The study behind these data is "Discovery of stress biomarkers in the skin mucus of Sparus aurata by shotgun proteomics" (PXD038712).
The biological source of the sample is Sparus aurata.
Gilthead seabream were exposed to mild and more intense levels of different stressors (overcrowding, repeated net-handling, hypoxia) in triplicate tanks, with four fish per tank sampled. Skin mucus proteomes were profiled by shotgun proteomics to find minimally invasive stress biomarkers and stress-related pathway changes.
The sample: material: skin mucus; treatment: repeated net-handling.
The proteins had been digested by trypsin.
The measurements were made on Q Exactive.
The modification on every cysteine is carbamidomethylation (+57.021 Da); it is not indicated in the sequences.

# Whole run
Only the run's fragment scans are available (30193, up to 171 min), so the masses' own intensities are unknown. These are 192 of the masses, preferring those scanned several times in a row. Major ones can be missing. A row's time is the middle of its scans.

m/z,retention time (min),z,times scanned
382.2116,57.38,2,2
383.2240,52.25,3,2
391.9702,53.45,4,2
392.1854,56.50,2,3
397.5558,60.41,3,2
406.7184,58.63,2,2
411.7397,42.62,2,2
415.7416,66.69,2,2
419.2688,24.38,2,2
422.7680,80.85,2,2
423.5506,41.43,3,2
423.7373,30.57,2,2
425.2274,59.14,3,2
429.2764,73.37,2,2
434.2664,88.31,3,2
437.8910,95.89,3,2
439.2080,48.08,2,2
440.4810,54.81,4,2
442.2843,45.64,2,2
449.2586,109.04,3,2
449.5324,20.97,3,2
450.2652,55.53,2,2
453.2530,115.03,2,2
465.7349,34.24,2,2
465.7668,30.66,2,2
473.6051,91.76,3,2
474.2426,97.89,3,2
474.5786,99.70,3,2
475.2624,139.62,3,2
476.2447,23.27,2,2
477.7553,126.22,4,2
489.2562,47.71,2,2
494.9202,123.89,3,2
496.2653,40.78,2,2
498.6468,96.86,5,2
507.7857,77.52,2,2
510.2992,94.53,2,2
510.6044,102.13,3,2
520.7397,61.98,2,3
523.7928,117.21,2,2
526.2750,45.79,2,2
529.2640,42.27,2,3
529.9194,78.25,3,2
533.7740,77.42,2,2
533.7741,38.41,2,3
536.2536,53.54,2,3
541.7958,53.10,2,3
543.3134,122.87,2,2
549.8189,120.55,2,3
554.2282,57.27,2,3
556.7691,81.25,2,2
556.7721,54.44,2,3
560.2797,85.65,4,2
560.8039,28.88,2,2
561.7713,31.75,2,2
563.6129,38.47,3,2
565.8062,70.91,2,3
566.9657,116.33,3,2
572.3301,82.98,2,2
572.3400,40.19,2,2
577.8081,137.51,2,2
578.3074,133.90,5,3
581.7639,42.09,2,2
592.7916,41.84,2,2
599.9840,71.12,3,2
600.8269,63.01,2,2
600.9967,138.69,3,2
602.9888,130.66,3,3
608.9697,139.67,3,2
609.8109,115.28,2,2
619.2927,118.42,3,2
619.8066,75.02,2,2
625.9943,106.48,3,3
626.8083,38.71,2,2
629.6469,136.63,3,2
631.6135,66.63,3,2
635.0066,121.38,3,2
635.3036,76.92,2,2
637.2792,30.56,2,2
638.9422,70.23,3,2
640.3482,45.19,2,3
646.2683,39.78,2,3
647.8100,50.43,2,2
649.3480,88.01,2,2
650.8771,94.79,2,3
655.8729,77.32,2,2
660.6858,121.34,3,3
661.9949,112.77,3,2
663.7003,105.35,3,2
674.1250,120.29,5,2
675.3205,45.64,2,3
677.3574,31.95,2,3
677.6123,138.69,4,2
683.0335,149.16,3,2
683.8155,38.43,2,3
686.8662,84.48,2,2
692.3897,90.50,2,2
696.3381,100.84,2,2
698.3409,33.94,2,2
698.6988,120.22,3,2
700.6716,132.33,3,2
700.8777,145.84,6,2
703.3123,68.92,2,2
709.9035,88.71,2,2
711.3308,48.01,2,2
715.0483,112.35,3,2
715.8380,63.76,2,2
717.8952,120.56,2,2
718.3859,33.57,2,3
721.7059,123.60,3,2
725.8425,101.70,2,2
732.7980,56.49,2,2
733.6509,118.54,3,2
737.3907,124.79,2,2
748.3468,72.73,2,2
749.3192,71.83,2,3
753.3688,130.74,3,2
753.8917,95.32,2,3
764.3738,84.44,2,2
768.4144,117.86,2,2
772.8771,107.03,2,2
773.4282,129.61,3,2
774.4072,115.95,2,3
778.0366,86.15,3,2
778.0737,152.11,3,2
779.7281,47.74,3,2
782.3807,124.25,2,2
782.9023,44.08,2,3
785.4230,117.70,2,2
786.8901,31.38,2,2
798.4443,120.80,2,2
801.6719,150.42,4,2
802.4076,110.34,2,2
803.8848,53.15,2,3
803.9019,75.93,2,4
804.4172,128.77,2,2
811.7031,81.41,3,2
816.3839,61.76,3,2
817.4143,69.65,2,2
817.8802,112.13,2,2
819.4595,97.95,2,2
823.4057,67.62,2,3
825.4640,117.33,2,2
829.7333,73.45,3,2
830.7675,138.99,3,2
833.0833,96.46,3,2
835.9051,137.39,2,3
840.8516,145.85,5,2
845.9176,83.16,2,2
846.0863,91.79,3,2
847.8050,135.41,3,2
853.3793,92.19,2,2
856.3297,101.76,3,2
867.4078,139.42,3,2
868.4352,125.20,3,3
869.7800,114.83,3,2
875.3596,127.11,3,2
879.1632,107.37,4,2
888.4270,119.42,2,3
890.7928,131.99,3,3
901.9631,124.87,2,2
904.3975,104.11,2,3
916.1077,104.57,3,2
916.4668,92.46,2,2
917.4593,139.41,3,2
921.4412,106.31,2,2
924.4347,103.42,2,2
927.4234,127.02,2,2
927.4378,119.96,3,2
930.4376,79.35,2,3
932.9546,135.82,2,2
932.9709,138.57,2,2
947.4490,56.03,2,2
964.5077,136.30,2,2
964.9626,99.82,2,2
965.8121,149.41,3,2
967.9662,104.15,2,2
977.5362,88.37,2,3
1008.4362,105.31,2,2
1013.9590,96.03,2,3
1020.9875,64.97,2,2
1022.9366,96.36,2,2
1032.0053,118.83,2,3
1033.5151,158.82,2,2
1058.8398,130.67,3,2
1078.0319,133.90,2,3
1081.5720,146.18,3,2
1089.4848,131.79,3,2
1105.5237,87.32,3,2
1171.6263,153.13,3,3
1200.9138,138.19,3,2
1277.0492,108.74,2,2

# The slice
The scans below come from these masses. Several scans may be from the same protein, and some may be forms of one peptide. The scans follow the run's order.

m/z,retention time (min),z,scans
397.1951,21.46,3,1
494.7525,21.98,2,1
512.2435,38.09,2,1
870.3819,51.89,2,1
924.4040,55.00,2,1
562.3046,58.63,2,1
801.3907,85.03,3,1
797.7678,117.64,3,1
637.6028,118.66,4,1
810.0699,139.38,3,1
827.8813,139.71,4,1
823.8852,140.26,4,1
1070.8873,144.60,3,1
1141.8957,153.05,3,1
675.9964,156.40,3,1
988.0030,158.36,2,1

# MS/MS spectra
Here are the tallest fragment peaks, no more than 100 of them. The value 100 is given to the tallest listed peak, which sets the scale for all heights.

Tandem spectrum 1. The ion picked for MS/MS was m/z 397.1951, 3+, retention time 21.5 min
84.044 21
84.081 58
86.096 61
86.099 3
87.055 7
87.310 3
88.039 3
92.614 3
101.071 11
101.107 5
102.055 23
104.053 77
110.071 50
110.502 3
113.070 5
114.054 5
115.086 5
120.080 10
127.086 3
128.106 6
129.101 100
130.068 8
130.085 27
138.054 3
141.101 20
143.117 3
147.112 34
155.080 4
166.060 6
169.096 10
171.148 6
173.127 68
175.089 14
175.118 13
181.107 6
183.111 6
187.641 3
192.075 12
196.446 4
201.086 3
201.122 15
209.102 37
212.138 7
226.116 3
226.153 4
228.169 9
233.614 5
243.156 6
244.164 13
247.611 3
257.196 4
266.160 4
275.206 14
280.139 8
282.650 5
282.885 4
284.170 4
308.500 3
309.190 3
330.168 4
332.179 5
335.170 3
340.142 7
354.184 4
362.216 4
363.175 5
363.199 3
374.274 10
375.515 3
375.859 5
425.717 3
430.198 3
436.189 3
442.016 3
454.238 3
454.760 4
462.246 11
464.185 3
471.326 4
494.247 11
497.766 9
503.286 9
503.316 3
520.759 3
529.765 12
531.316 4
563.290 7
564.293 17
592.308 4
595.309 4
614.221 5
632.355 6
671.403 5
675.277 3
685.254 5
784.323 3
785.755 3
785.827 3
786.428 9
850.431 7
What each peak is: 129.10 y1-H2O | 104.05 Imm-M | 84.08 Imm-K-NH3 | 110.07 Imm-H | 147.11 y1 | 130.09 y1-NH3 | 102.06 Imm-E | 84.04 Imm-E-H2O | 175.09 a2 | 275.21 y2 | 529.77 y9^2+ | 494.25 y8^2+ | 462.25 y8-CH4SO^2+ | 374.27 y3 | 786.43 y7-CH4SO | 497.77 y9-CH4SO^2+ | 280.14 internal AHA | 850.43 y7 | 340.14 b3 | 243.16 y4-H2O^2+ | 632.36 y5 | 375.86 precursor-CH4SO^3+ | 101.11 Imm-K | 257.20 y2-H2O | 187.64 y3^2+ | 503.32 y4 | 425.72 y7^2+ | 520.76 y9-H2O^2+
Leading candidate: MAHAM(ox)EEVKK
How sure: 0.99

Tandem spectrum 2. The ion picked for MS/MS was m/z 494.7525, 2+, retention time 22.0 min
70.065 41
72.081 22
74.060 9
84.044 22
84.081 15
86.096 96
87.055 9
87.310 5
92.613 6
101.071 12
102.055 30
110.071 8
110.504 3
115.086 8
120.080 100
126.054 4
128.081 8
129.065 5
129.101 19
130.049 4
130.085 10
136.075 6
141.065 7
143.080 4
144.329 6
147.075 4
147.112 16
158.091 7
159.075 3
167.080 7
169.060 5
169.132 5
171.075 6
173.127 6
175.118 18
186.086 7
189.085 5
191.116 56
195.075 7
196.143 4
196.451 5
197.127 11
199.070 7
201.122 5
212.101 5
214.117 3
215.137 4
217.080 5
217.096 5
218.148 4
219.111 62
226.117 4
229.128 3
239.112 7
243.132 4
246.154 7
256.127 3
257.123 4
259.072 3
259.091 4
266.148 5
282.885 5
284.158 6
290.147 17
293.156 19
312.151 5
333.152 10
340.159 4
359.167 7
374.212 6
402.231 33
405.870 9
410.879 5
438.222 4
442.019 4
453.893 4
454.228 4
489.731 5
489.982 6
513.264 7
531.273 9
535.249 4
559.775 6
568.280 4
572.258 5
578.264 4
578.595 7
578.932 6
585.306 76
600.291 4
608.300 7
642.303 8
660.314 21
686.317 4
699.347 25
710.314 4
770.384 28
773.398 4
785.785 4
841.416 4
What each peak is: 120.08 Imm-F | 585.31 y5 | 219.11 b2 | 191.12 a2 | 70.07 Imm-P | 770.38 y7 | 699.35 y6 | 84.04 Imm-Q-NH3 | 293.16 y5^2+ | 175.12 y1 | 290.15 b3 | 101.07 Imm-Q | 87.06 Imm-N | 115.09 internal AA-CO | 158.09 y1-NH3 | 186.09 internal AN | 246.15 y2 | 374.21 y3 | 212.10 internal NP | 143.08 internal AA | 568.28 y5-NH3 | 340.16 internal PNQ | 257.12 internal AAN | 841.42 y8 | 229.13 y2-NH3
Leading candidate: FAANPNQAR
How sure: 0.99

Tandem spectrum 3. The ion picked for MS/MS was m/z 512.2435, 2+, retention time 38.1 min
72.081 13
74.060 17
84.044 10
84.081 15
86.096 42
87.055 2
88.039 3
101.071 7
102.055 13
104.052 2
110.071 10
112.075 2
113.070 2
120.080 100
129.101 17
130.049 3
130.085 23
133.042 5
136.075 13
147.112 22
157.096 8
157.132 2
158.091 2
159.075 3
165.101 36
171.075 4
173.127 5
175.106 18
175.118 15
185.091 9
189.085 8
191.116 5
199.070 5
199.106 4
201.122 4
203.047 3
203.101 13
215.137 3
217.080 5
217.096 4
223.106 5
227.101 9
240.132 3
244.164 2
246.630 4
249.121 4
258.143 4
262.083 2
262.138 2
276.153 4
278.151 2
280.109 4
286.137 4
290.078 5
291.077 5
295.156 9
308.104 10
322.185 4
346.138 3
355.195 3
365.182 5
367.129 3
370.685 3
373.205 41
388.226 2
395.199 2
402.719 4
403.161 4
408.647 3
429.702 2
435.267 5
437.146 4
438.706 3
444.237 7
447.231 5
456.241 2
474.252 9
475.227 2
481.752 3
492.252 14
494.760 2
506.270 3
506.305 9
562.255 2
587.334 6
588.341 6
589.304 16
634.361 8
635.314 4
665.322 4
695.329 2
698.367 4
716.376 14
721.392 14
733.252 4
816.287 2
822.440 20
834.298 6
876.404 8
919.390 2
What each peak is: 120.08 Imm-F | 86.10 Imm-L/I | 373.21 y3 | 130.09 y1-NH3 | 147.11 y1 | 129.10 y1-H2O | 74.06 Imm-T | 84.08 Imm-K-NH3 | 716.38 y6 | 102.06 Imm-E | 308.10 b2 | 84.04 Imm-E-H2O | 474.25 y4 | 876.40 y7 | 587.33 y5 | 133.04 Imm-C(cam) | 280.11 a2 | 258.14 y2-H2O | 276.15 y2 | 698.37 y6-H2O | 437.15 b3 | 403.16 internal CEL | 438.71 y7^2+ | 355.20 y3-H2O | 429.70 y7-H2O^2+ | 456.24 y4-H2O
Leading candidate: FCELTPEK
How sure: 0.99
Likely also present: TTTSQAIFR [z=2] - 175.12 y1 | 203.10 b2 | 322.19 y2 | 435.27 y3 | 506.31 y4 | 634.36 y5 | 721.39 y6 | 822.44 y7

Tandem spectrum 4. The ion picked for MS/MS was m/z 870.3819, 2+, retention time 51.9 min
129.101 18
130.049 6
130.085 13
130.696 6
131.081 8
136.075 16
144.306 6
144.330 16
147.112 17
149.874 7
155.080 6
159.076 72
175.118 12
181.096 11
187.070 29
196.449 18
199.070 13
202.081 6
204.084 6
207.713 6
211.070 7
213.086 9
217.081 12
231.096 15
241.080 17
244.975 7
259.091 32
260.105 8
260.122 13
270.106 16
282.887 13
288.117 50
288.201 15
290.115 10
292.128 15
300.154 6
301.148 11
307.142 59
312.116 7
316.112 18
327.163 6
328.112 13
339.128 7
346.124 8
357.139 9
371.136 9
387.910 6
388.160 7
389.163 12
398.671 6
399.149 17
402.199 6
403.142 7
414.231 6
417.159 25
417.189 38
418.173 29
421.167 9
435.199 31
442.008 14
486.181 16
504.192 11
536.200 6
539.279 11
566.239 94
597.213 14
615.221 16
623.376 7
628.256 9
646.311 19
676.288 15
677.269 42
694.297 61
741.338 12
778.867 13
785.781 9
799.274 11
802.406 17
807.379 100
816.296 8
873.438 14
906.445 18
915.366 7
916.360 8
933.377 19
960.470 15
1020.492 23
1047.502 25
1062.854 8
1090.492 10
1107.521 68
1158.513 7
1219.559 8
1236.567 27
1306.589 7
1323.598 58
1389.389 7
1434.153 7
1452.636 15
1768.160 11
What each peak is: 807.38 y6 | 566.24 y4 | 159.08 b2 | 1107.52 y9 | 694.30 y5 | 307.14 y2 | 1323.60 y11 | 288.12 b3 | 677.27 y5-NH3 | 417.19 y3-H2O | 259.09 internal EE | 435.20 y3 | 418.17 y3-NH3 | 187.07 internal GE | 1236.57 y10 | 417.16 b4 | 1020.49 y8 | 933.38 b9 | 906.45 y7 | 316.11 internal GEE | 129.10 y1-H2O | 241.08 internal EE-H2O | 399.15 b4-H2O | 147.11 y1 | 270.11 b3-H2O | 615.22 b6-H2O | 486.18 b5-H2O | 231.10 internal EE-CO | 1452.64 y12 | 328.11 internal EES-H2O | 130.09 y1-NH3 | 199.07 internal ES-H2O | 260.12 a3 | 389.16 a4 | 217.08 internal ES | 504.19 b5 | 301.15 internal SNV | 1090.49 y9-NH3 | 290.12 y2-NH3 | 346.12 internal EES | 131.08 a2 | 260.11 internal QM | 816.30 b8-H2O | 915.37 b9-H2O | 403.14 internal GEES | 388.16 internal QMQ | 202.08 internal SN | 414.23 internal SNVL
Leading candidate: TGEESESNVLQMQCK
How sure: 0.99

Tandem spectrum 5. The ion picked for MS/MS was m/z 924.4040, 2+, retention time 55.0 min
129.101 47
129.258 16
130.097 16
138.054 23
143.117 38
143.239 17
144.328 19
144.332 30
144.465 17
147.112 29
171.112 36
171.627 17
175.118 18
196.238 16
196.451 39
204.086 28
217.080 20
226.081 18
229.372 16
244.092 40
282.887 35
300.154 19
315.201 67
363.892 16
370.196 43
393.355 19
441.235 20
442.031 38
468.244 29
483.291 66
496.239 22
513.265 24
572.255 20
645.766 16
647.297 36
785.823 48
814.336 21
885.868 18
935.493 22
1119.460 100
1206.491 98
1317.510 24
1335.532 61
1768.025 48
What each peak is: 1119.46 y9 | 1206.49 y10 | 1335.53 y11 | 129.10 y1-H2O | 143.12 a2 | 171.11 b2 | 647.30 y5 | 147.11 y1 | 513.27 b5 | 1317.51 y11-H2O | 496.24 b5-NH3 | 300.15 b3
Leading candidate: GLENVESPEMDEENQK
How sure: 0.90

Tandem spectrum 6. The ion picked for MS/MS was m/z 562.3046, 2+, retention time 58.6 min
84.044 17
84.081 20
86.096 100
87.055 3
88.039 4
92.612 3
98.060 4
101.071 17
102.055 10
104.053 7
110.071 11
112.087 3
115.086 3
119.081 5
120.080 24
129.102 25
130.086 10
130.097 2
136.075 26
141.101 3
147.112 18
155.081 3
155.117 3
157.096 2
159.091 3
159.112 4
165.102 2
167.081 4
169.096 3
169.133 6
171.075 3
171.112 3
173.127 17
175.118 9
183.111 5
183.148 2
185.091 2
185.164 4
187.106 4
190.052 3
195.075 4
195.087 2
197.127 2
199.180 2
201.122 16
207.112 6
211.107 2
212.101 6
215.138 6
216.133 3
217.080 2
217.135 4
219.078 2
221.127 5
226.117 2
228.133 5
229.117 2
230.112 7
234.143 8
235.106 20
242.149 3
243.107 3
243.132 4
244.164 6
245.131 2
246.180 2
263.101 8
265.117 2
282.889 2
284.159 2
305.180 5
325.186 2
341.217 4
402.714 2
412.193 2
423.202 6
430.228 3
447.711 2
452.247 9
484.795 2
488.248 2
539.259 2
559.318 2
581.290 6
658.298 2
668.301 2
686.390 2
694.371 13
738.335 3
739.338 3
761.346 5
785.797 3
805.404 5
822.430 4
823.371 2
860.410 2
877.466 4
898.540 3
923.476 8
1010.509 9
What each peak is: 86.10 Imm-L/I | 129.10 y1-H2O | 120.08 Imm-F | 84.08 Imm-K-NH3 | 147.11 y1 | 173.13 a2 | 84.04 Imm-E-H2O | 101.07 Imm-Q | 201.12 b2 | 694.37 y6 | 130.09 y1-NH3 | 102.06 Imm-E | 452.25 y4 | 1010.51 y9 | 234.14 y2 | 923.48 y8 | 230.11 internal TQ | 581.29 y5 | 215.14 internal LE-CO | 212.10 internal TQ-H2O | 183.11 b2-H2O | 305.18 y3 | 805.40 y7-NH3 | 243.13 internal LE | 822.43 y7 | 242.15 internal QL | 216.13 y2-H2O | 430.23 b4 | 284.16 b3-H2O | 402.71 y7-H2O^2+
Leading candidate: ISTQLEFASK
How sure: 0.99

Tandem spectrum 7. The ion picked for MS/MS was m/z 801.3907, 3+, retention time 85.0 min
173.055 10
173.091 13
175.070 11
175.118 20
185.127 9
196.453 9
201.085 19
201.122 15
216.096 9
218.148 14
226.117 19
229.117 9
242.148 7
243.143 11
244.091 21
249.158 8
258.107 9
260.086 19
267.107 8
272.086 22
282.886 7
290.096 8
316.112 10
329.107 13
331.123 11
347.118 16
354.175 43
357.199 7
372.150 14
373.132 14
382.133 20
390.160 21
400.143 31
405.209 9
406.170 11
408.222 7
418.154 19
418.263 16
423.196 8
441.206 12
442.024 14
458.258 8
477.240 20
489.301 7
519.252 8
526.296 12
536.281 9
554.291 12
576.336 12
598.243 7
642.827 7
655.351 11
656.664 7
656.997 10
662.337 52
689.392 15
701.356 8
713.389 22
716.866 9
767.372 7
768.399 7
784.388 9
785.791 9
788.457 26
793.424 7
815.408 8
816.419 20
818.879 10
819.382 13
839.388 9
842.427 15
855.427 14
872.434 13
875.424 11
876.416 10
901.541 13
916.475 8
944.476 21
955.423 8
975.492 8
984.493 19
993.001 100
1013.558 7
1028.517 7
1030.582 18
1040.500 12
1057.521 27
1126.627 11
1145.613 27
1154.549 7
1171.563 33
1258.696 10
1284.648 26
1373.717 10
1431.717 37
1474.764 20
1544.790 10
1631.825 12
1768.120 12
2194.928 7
What each peak is: 993.00 y19^2+ | 354.18 internal PGAQ | 1431.72 y13 | 1171.56 y11 | 400.14 b5-H2O | 1057.52 y10 | 1284.65 y12 | 713.39 y7 | 272.09 b3-H2O | 244.09 internal DGA | 944.48 y18^2+ | 390.16 a5 | 816.42 y15^2+ | 260.09 internal SDG | 418.15 b5 | 984.49 y19-NH3^2+ | 226.12 internal GAP | 418.26 y4 | 347.12 b4 | 201.12 y2-NH3 | 842.43 y8 | 218.15 y2 | 329.11 b4-H2O | 554.29 internal PGAQSL | 1631.83 y15 | 441.21 internal PGAQS | 576.34 y6 | 1040.50 y10-NH3 | 175.07 b2 | 331.12 internal SDGA | 1544.79 y14 | 290.10 b3 | 357.20 y7^2+ | 642.83 y12^2+ | 489.30 y5 | 1028.52 y20^2+
Leading candidate: SSDGAPGAQSLFLNNTEHSASLAK
How sure: 0.99
Likely also present: KTDIDEIVLVGGSTR [z=2] - 175.12 y1 | 458.26 b4 | 477.24 y5 | 689.39 y7 | 788.46 y8 | 815.41 b7 | 901.54 y9 | 1030.58 y10 | 1126.63 b10 | 1145.61 y11 | 1258.70 y12 | 1373.72 y13 | 1474.76 y14

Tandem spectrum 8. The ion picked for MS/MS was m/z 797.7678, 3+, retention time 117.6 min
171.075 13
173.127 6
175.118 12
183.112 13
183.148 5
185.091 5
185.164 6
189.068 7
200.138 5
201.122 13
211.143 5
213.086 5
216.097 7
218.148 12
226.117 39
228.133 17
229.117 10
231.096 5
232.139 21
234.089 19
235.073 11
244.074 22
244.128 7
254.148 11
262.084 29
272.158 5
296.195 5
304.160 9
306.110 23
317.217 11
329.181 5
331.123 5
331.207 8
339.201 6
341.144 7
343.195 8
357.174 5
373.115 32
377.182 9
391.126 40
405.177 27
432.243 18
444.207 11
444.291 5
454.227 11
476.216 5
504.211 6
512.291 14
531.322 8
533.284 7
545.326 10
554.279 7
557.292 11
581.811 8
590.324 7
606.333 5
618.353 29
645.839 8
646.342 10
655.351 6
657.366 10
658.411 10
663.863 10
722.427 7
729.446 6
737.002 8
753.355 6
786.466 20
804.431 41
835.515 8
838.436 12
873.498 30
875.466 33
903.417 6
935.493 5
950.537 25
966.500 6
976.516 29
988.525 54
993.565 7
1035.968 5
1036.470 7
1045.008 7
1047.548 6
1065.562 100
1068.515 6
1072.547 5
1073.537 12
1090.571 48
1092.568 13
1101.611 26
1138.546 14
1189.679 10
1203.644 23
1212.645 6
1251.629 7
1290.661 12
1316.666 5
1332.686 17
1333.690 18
What each peak is: 1065.56 b9 | 988.53 y10 | 873.50 y9 | 1101.61 y11 | 950.54 b8 | 786.47 y8 | 432.24 y4 | 228.13 b2 | 512.29 b4 | 201.12 y2-NH3 | 218.15 y2 | 1290.66 b11 | 317.22 y3 | 454.23 internal DPQL | 444.21 internal QLDS | 663.86 y13^2+ | 646.34 b11^2+ isotope | 545.33 y5 | 658.41 y6 | 645.84 b11^2+ | 835.52 b7 | 581.81 b10^2+ | 216.10 internal SGA | 341.14 internal DPQ | 722.43 b6 | 554.28 internal PLLDD | 533.28 b9^2+ | 1047.55 b9-H2O | 339.20 internal PQL | 655.35 y13-NH3^2+ | 1212.65 y12-NH3 | 729.45 y7 | 606.33 y12-H2O^2+ | 329.18 internal SGAL | 357.17 internal QLD | 200.14 a2 | 331.12 internal DSGA
Leading candidate: VQQRPLLDDPQLDSGALIDVAK
How sure: 0.99

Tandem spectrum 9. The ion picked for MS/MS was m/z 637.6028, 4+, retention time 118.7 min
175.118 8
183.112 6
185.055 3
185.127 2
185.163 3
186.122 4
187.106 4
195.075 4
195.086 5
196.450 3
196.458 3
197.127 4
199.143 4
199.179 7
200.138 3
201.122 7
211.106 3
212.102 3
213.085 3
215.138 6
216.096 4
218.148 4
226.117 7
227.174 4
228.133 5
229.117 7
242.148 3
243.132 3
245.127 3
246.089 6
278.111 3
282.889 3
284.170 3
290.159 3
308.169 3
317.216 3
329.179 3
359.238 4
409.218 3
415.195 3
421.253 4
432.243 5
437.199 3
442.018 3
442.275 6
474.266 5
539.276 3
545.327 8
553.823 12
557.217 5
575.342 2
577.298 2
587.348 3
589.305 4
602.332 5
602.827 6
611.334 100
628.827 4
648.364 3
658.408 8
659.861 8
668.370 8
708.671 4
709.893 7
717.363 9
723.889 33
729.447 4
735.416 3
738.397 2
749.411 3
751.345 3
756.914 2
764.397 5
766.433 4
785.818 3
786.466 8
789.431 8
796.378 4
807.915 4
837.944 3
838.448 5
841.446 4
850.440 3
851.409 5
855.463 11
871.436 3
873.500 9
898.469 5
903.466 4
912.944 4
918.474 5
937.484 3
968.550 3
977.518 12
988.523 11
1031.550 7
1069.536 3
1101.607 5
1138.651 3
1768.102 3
Compared with scan 8, this peptide measures about 156.10 Da heavier. Shared peaks include that scan's y4, y5, y6, y7, y8, y9, y10 and y11. Moved by the same mass, divided by the ion's charge: that scan's b9^2+ to 611.33 (b10^2+ here), b10^2+ to 659.86 (b11^2+ here), b11^2+ to 723.89 (b12^2+ here).
What each peak is: 611.33 b10^2+ | 723.89 b12^2+ | 553.82 b9^2+ | 988.52 y10 | 873.50 y9 | 545.33 y5 | 658.41 y6 | 786.47 y8 | 659.86 b11^2+ | 201.12 y2-NH3 | 226.12 internal PQ | 199.18 internal LL-CO | 229.12 internal LD | 602.83 b10-NH3^2+ | 432.24 y4 | 228.13 internal VQ | 1101.61 y11 | 602.33 b10-H2O^2+ | 227.17 internal LL | 218.15 y2 | 216.10 internal SGA | 729.45 y7 | 317.22 y3 | 242.15 internal QL | 837.94 b14^2+ | 200.14 y2-H2O | 329.18 internal SGAL | 213.09 internal DP | 185.13 internal AL
Leading candidate: RVQQRPLLDDPQLDSGALIDVAK
How sure: 0.99

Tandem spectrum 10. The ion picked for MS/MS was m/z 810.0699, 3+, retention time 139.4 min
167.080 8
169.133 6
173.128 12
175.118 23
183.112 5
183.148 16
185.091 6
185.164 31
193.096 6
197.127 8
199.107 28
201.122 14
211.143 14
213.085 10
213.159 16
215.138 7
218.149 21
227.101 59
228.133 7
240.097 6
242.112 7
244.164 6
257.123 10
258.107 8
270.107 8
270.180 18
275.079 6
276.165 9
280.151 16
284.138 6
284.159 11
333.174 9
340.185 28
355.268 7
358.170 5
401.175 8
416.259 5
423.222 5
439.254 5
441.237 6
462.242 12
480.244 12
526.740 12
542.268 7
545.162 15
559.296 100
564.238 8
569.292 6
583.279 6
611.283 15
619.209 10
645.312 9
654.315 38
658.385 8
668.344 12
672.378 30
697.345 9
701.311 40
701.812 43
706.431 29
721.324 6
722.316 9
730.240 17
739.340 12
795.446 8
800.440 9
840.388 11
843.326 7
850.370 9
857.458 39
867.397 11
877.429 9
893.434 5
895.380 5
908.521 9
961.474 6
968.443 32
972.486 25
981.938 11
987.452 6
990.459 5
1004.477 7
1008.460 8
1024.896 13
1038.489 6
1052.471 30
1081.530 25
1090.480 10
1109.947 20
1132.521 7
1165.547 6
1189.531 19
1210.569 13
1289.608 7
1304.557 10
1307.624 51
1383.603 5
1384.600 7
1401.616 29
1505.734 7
What each peak is: nothing assigned
Leading candidate: none found

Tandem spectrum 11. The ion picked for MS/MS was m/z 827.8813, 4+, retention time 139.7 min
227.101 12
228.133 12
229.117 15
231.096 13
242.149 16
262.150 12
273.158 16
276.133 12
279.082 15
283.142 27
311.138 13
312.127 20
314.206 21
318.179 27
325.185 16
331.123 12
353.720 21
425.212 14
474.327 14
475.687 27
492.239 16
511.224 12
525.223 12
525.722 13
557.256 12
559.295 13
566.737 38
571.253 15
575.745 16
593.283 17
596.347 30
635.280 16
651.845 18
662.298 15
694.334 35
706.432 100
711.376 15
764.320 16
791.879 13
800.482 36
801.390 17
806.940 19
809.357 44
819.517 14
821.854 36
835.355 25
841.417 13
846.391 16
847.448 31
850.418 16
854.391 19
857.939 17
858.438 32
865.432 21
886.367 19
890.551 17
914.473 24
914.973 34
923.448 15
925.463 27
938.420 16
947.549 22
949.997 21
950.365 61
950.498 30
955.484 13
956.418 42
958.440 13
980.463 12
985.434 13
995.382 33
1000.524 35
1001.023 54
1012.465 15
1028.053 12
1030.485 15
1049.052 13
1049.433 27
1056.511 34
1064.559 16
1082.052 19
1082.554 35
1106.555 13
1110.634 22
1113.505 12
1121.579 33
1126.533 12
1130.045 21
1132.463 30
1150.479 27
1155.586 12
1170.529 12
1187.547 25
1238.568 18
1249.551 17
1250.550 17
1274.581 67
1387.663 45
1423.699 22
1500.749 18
What each peak is: 1274.58 y11 | 950.37 b8 | 1387.66 y12 | 566.74 b10-H2O^2+ | 694.33 y12^2+ | 1056.51 y9 | 1132.46 b10-H2O | 596.35 y5 | 1049.43 b9 | 475.69 b8^2+ | 1150.48 b10 | 925.46 y8 | 1187.55 y10 | 865.43 y16^2+ | 314.21 y3-NH3 | 886.37 b8-CH4SO | 1500.75 y13 | 1250.55 b11 isotope | 1249.55 b11 | 575.75 b10^2+ | 711.38 y6 | 1030.49 y19^2+ | 279.08 b2 | 525.72 b9^2+ isotope | 985.43 b9-CH4SO | 525.22 b9^2+ | 331.12 internal TND | 1170.53 y10-NH3
Leading candidate: MM(ox)VDRDGEVTVTNDGATILSMMDVDHQIAK
How sure: 0.60
Other possibilities: M(ox)MVDRDGEVTVTNDGATILSMMDVDHQIAK (0.25)

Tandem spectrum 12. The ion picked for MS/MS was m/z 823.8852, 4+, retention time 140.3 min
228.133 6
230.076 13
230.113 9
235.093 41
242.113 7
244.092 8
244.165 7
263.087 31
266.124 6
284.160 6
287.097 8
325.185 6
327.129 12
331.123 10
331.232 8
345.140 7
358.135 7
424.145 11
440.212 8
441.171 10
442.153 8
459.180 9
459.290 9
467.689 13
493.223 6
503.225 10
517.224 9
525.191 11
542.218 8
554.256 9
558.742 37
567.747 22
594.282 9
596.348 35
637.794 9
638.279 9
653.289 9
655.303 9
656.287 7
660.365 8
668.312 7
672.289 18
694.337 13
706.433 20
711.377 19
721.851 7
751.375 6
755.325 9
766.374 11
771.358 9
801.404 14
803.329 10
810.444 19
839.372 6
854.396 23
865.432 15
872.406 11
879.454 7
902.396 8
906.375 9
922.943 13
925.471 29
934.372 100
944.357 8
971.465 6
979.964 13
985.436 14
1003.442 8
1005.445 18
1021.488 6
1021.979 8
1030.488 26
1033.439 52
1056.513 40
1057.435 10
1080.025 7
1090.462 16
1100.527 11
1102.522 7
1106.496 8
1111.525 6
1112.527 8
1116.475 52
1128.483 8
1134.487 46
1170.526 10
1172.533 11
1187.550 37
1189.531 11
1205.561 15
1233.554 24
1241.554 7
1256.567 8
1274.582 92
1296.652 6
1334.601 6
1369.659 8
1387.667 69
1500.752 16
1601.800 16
What each peak is: 934.37 b8 | 1274.58 y11 | 1387.67 y12 | 1116.48 b10-H2O | 1033.44 b9 | 1134.49 b10 | 235.09 a2 | 1056.51 y9 | 558.74 b10-H2O^2+ | 1187.55 y10 | 596.35 y5 | 263.09 b2 | 925.47 y8 | 1030.49 y19^2+ | 1233.55 b11 | 567.75 b10^2+ | 711.38 y6 | 810.44 y7 | 1005.45 a9 | 1601.80 y14 | 1500.75 y13 | 1205.56 a11 | 865.43 y16^2+ | 801.40 y14^2+ | 922.94 y17^2+ | 694.34 y12^2+ | 979.96 y18^2+ | 230.08 internal ND | 467.69 b8^2+ | 1170.53 y10-NH3 | 331.12 internal TND | 459.29 y4 | 637.79 y11^2+ | 517.22 b9^2+ | 906.38 a8 | 230.11 internal GAT | 594.28 y10^2+ | 1369.66 y12-H2O | 244.09 internal DGA | 287.10 internal NDG | 1021.98 y19-NH3^2+ | 1106.50 a10 | 331.23 y3 | 1256.57 y11-H2O | 345.14 internal DGAT | 1080.03 y20^2+ | 358.14 internal NDGA | 1334.60 b12 | 266.12 internal HQ | 1021.49 y19-H2O^2+
Leading candidate: MMVDRDGEVTVTNDGATILSMMDVDHQIAK
How sure: 0.99
Likely also present: FVDGLMIHSGDPVNYYVDTAVR [z=3] - 660.37 y6 | 1100.53 y9 | 1172.53 b11 | 1296.65 y11

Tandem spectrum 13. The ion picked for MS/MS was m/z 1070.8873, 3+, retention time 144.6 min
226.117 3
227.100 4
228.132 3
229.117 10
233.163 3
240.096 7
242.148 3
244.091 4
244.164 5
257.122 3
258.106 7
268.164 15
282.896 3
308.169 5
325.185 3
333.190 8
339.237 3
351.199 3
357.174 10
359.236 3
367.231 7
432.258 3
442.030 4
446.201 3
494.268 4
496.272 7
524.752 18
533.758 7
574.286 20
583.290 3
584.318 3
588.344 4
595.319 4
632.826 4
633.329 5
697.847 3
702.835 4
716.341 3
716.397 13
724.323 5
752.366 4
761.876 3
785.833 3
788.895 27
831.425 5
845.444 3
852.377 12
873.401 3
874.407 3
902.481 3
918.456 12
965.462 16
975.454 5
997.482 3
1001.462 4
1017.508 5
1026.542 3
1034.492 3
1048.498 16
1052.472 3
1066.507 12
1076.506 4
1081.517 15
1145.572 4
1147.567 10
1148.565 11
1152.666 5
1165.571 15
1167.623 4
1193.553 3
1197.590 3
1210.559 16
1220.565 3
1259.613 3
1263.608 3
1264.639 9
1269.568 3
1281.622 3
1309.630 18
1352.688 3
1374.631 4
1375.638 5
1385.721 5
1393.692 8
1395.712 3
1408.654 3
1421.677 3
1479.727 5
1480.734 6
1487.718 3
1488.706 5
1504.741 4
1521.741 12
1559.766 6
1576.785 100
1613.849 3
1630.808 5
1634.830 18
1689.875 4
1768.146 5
What each peak is: 1576.79 y14 | 788.90 y14^2+ | 574.29 b12-H2O^2+ | 1634.83 b16 | 524.75 b11-H2O^2+ | 1309.63 y11 | 1210.56 y10 | 1048.50 b11-H2O | 965.46 b10 | 268.16 internal IPG | 1165.57 b12 | 1081.52 y9 | 716.40 y6 | 1521.74 b15 | 1066.51 b11 | 852.38 b9 | 918.46 y8 | 1148.57 b12-H2O isotope | 357.17 internal VEQ | 1147.57 b12-H2O | 229.12 internal VE | 1264.64 b13 | 1393.69 b14 | 367.23 internal PGLV | 496.27 internal PGLVE | 533.76 b11^2+ | 240.10 internal EQ-H2O | 258.11 internal EQ | 1480.73 y13 isotope | 1559.77 y14-NH3 | 308.17 b3 | 633.33 b13^2+ isotope | 1479.73 y13 | 831.43 y7 | 724.32 b7 | 632.83 b13^2+ | 1689.88 y15 | 244.09 internal DQ | 494.27 b5 | 588.34 y5 | 752.37 b15-H2O^2+ | 242.15 internal QI | 359.24 y3 | 583.29 b12^2+ | 845.44 y15^2+
Leading candidate: LGHSVDDGALTVVEQIPGLVEYSDQTQALR
How sure: 0.90

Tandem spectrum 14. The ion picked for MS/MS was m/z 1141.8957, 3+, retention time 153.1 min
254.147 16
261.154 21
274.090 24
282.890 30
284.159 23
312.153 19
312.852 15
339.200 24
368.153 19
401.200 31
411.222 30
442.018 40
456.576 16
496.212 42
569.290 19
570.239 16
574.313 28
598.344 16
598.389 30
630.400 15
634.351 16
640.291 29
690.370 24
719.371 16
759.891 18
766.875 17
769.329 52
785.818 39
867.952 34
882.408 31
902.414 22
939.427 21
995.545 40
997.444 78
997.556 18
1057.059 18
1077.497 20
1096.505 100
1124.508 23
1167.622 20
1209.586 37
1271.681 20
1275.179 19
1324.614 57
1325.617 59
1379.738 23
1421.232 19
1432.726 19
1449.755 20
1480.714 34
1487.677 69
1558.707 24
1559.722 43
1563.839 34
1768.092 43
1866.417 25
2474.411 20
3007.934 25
What each peak is: 1096.51 y9 | 997.44 y8 | 1487.68 y12 | 1325.62 y11 isotope | 1324.61 y11 | 769.33 y6 | 1559.72 y13 isotope | 1209.59 y10 | 867.95 b16^2+ | 882.41 y7 | 411.22 y3 | 640.29 y5 | 1558.71 y13 | 284.16 internal PVS | 1124.51 y19-H2O^2+ | 1271.68 b12 | 569.29 b6 | 312.15 internal DPV
Leading candidate: GLDPVSPILHELTYQAMAYDLVDIENDTYK
How sure: 0.90

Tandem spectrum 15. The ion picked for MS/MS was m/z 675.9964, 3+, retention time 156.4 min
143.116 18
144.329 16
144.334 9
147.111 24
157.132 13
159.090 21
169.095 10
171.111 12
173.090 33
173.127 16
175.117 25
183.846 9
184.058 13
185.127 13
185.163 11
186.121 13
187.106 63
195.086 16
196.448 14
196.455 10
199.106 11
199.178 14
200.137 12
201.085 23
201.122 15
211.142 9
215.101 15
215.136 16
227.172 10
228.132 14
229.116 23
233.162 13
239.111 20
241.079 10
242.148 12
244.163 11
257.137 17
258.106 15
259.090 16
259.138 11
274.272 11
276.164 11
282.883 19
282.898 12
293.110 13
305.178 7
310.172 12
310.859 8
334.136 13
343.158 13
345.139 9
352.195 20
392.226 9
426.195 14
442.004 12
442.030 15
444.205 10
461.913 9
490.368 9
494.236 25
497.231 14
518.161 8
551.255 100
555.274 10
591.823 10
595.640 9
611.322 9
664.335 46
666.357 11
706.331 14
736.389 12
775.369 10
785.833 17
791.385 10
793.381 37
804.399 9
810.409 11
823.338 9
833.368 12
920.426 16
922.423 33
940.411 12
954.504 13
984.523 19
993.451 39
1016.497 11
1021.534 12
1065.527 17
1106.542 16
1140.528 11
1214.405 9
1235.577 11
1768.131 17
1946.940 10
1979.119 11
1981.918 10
What each peak is: 551.26 y5 | 187.11 a2 | 664.34 y6 | 993.45 y9 | 793.38 y7 | 922.42 y8 | 175.12 y1 | 494.24 y4 | 239.11 y4-NH3^2+ | 1106.54 y10 | 920.43 b8 | 215.10 b2 | 426.20 b4-H2O | 497.23 y9^2+ | 343.16 b3 | 1235.58 y11 | 259.14 y2-NH3 | 276.16 y2 | 791.39 b7 | 444.21 b4 | 775.37 y7-H2O
Leading candidate: DVQTALYEIAEELGSMTR
How sure: 0.99

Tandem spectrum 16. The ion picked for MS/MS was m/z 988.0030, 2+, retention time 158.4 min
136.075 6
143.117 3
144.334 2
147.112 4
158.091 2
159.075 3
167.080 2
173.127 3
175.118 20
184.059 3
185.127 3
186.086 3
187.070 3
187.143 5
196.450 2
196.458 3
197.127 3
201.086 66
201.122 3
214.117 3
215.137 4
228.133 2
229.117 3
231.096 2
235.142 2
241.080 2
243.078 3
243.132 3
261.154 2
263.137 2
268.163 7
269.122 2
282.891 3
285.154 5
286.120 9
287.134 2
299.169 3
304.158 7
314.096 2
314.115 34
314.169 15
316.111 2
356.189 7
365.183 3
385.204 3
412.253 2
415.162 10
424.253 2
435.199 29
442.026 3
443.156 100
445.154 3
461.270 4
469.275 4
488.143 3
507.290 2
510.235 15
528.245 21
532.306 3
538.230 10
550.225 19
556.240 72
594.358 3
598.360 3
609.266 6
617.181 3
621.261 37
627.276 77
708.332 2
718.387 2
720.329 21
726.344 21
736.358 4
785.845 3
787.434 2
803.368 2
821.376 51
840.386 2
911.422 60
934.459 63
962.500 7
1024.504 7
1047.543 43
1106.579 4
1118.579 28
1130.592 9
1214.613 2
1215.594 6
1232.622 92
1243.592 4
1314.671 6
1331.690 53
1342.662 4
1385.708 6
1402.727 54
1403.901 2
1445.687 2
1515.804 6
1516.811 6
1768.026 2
What each peak is: 443.16 b4-NH3 | 1232.62 y11 | 627.28 b6-NH3 | 556.24 b5-NH3 | 201.09 internal AE | 934.46 y8 | 911.42 b9-NH3 | 1402.73 y13 | 1331.69 y12 | 821.38 y7 | 1047.54 y9 | 621.26 y5 | 314.12 b3-NH3 | 435.20 y3 | 1118.58 y10 | 726.34 b7-NH3 | 720.33 y6 | 175.12 y1 | 550.23 y4 | 314.17 internal AEI | 304.16 y2 | 1024.50 b10-NH3 | 356.19 internal AVNA | 1215.59 y11-NH3 | 1385.71 y13-NH3 | 1314.67 y12-NH3 | 1516.81 y14 isotope | 1515.80 y14 | 187.14 internal LT-CO | 285.15 internal AVN | 215.14 internal LT | 187.07 internal AD | 201.12 internal TV | 299.17 internal NAI | 197.13 internal LT-H2O | 243.13 internal EI | 185.13 internal IA | 159.08 internal AD-CO | 385.20 internal AEIA | 173.13 internal TV-CO | 243.08 b2-NH3 | 186.09 internal NA | 214.12 internal VN | 287.13 y2-NH3 | 840.39 b8-NH3 | 412.25 internal NAIL | 1214.61 y11-H2O | 158.09 y1-NH3 | 803.37 y7-H2O
Leading candidate: QMAEIAVNAILTVADMER
How sure: 0.99
Likely also present: YVASLLGGAVTEVEEGEEPAPFWASLGGK [z=3] - 147.11 y1 | 261.15 y3 | 263.14 b2 | 461.27 y5 | 532.31 y6 | 718.39 y7 | 962.50 y9 | 1130.59 y11 | 1445.69 y14

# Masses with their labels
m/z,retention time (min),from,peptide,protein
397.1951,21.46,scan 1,MAHAM(ox)EEVKK,KHDRBS1
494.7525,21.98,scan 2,FAANPNQAR,ELAVL1
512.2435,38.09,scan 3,FCELTPEK,CCT5
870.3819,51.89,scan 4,TGEESESNVLQMQCK,RANBP3
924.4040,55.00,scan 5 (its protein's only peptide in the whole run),GLENVESPEMDEENQK,NCAPD2 (rests on one peptide)
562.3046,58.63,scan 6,ISTQLEFASK,TPR
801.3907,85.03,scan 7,SSDGAPGAQSLFLNNTEHSASLAK,RANBP3
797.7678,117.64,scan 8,VQQRPLLDDPQLDSGALIDVAK,Tripartite motif containing 35-13 (A0A671XWG1)
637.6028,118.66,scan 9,RVQQRPLLDDPQLDSGALIDVAK,Tripartite motif containing 35-13 (A0A671XWG1)
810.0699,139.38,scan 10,unknown,-
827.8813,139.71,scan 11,MM(ox)VDRDGEVTVTNDGATILSMMDVDHQIAK (site uncertain),CCT5
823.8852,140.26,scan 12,MMVDRDGEVTVTNDGATILSMMDVDHQIAK,CCT5
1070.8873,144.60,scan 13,LGHSVDDGALTVVEQIPGLVEYSDQTQALR,PLBD1
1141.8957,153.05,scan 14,GLDPVSPILHELTYQAMAYDLVDIENDTYK,STXBP3
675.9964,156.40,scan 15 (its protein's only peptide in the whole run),DVQTALYEIAEELGSMTR,POR (rests on one peptide)
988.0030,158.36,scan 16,QMAEIAVNAILTVADMER,CCT5

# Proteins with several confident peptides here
- Scans 3, 11, 12 and 16: 3 peptides of T-complex protein 1 subunit epsilon (CCT5, A0A671XH78). These scans cover residues 60-89, 184-201 and 345-352 of its 541 residues.
- Scans 4 and 7: 2 peptides of Ran-binding protein 3 (RANBP3, A0A671YWR8). These scans cover residues 181-204 and 370-384 of its 547 residues.
- Scans 8 and 9: 2 peptides of Tripartite motif containing 35-13 (A0A671XWG1). These scans cover residues 247-269 of its 473 residues.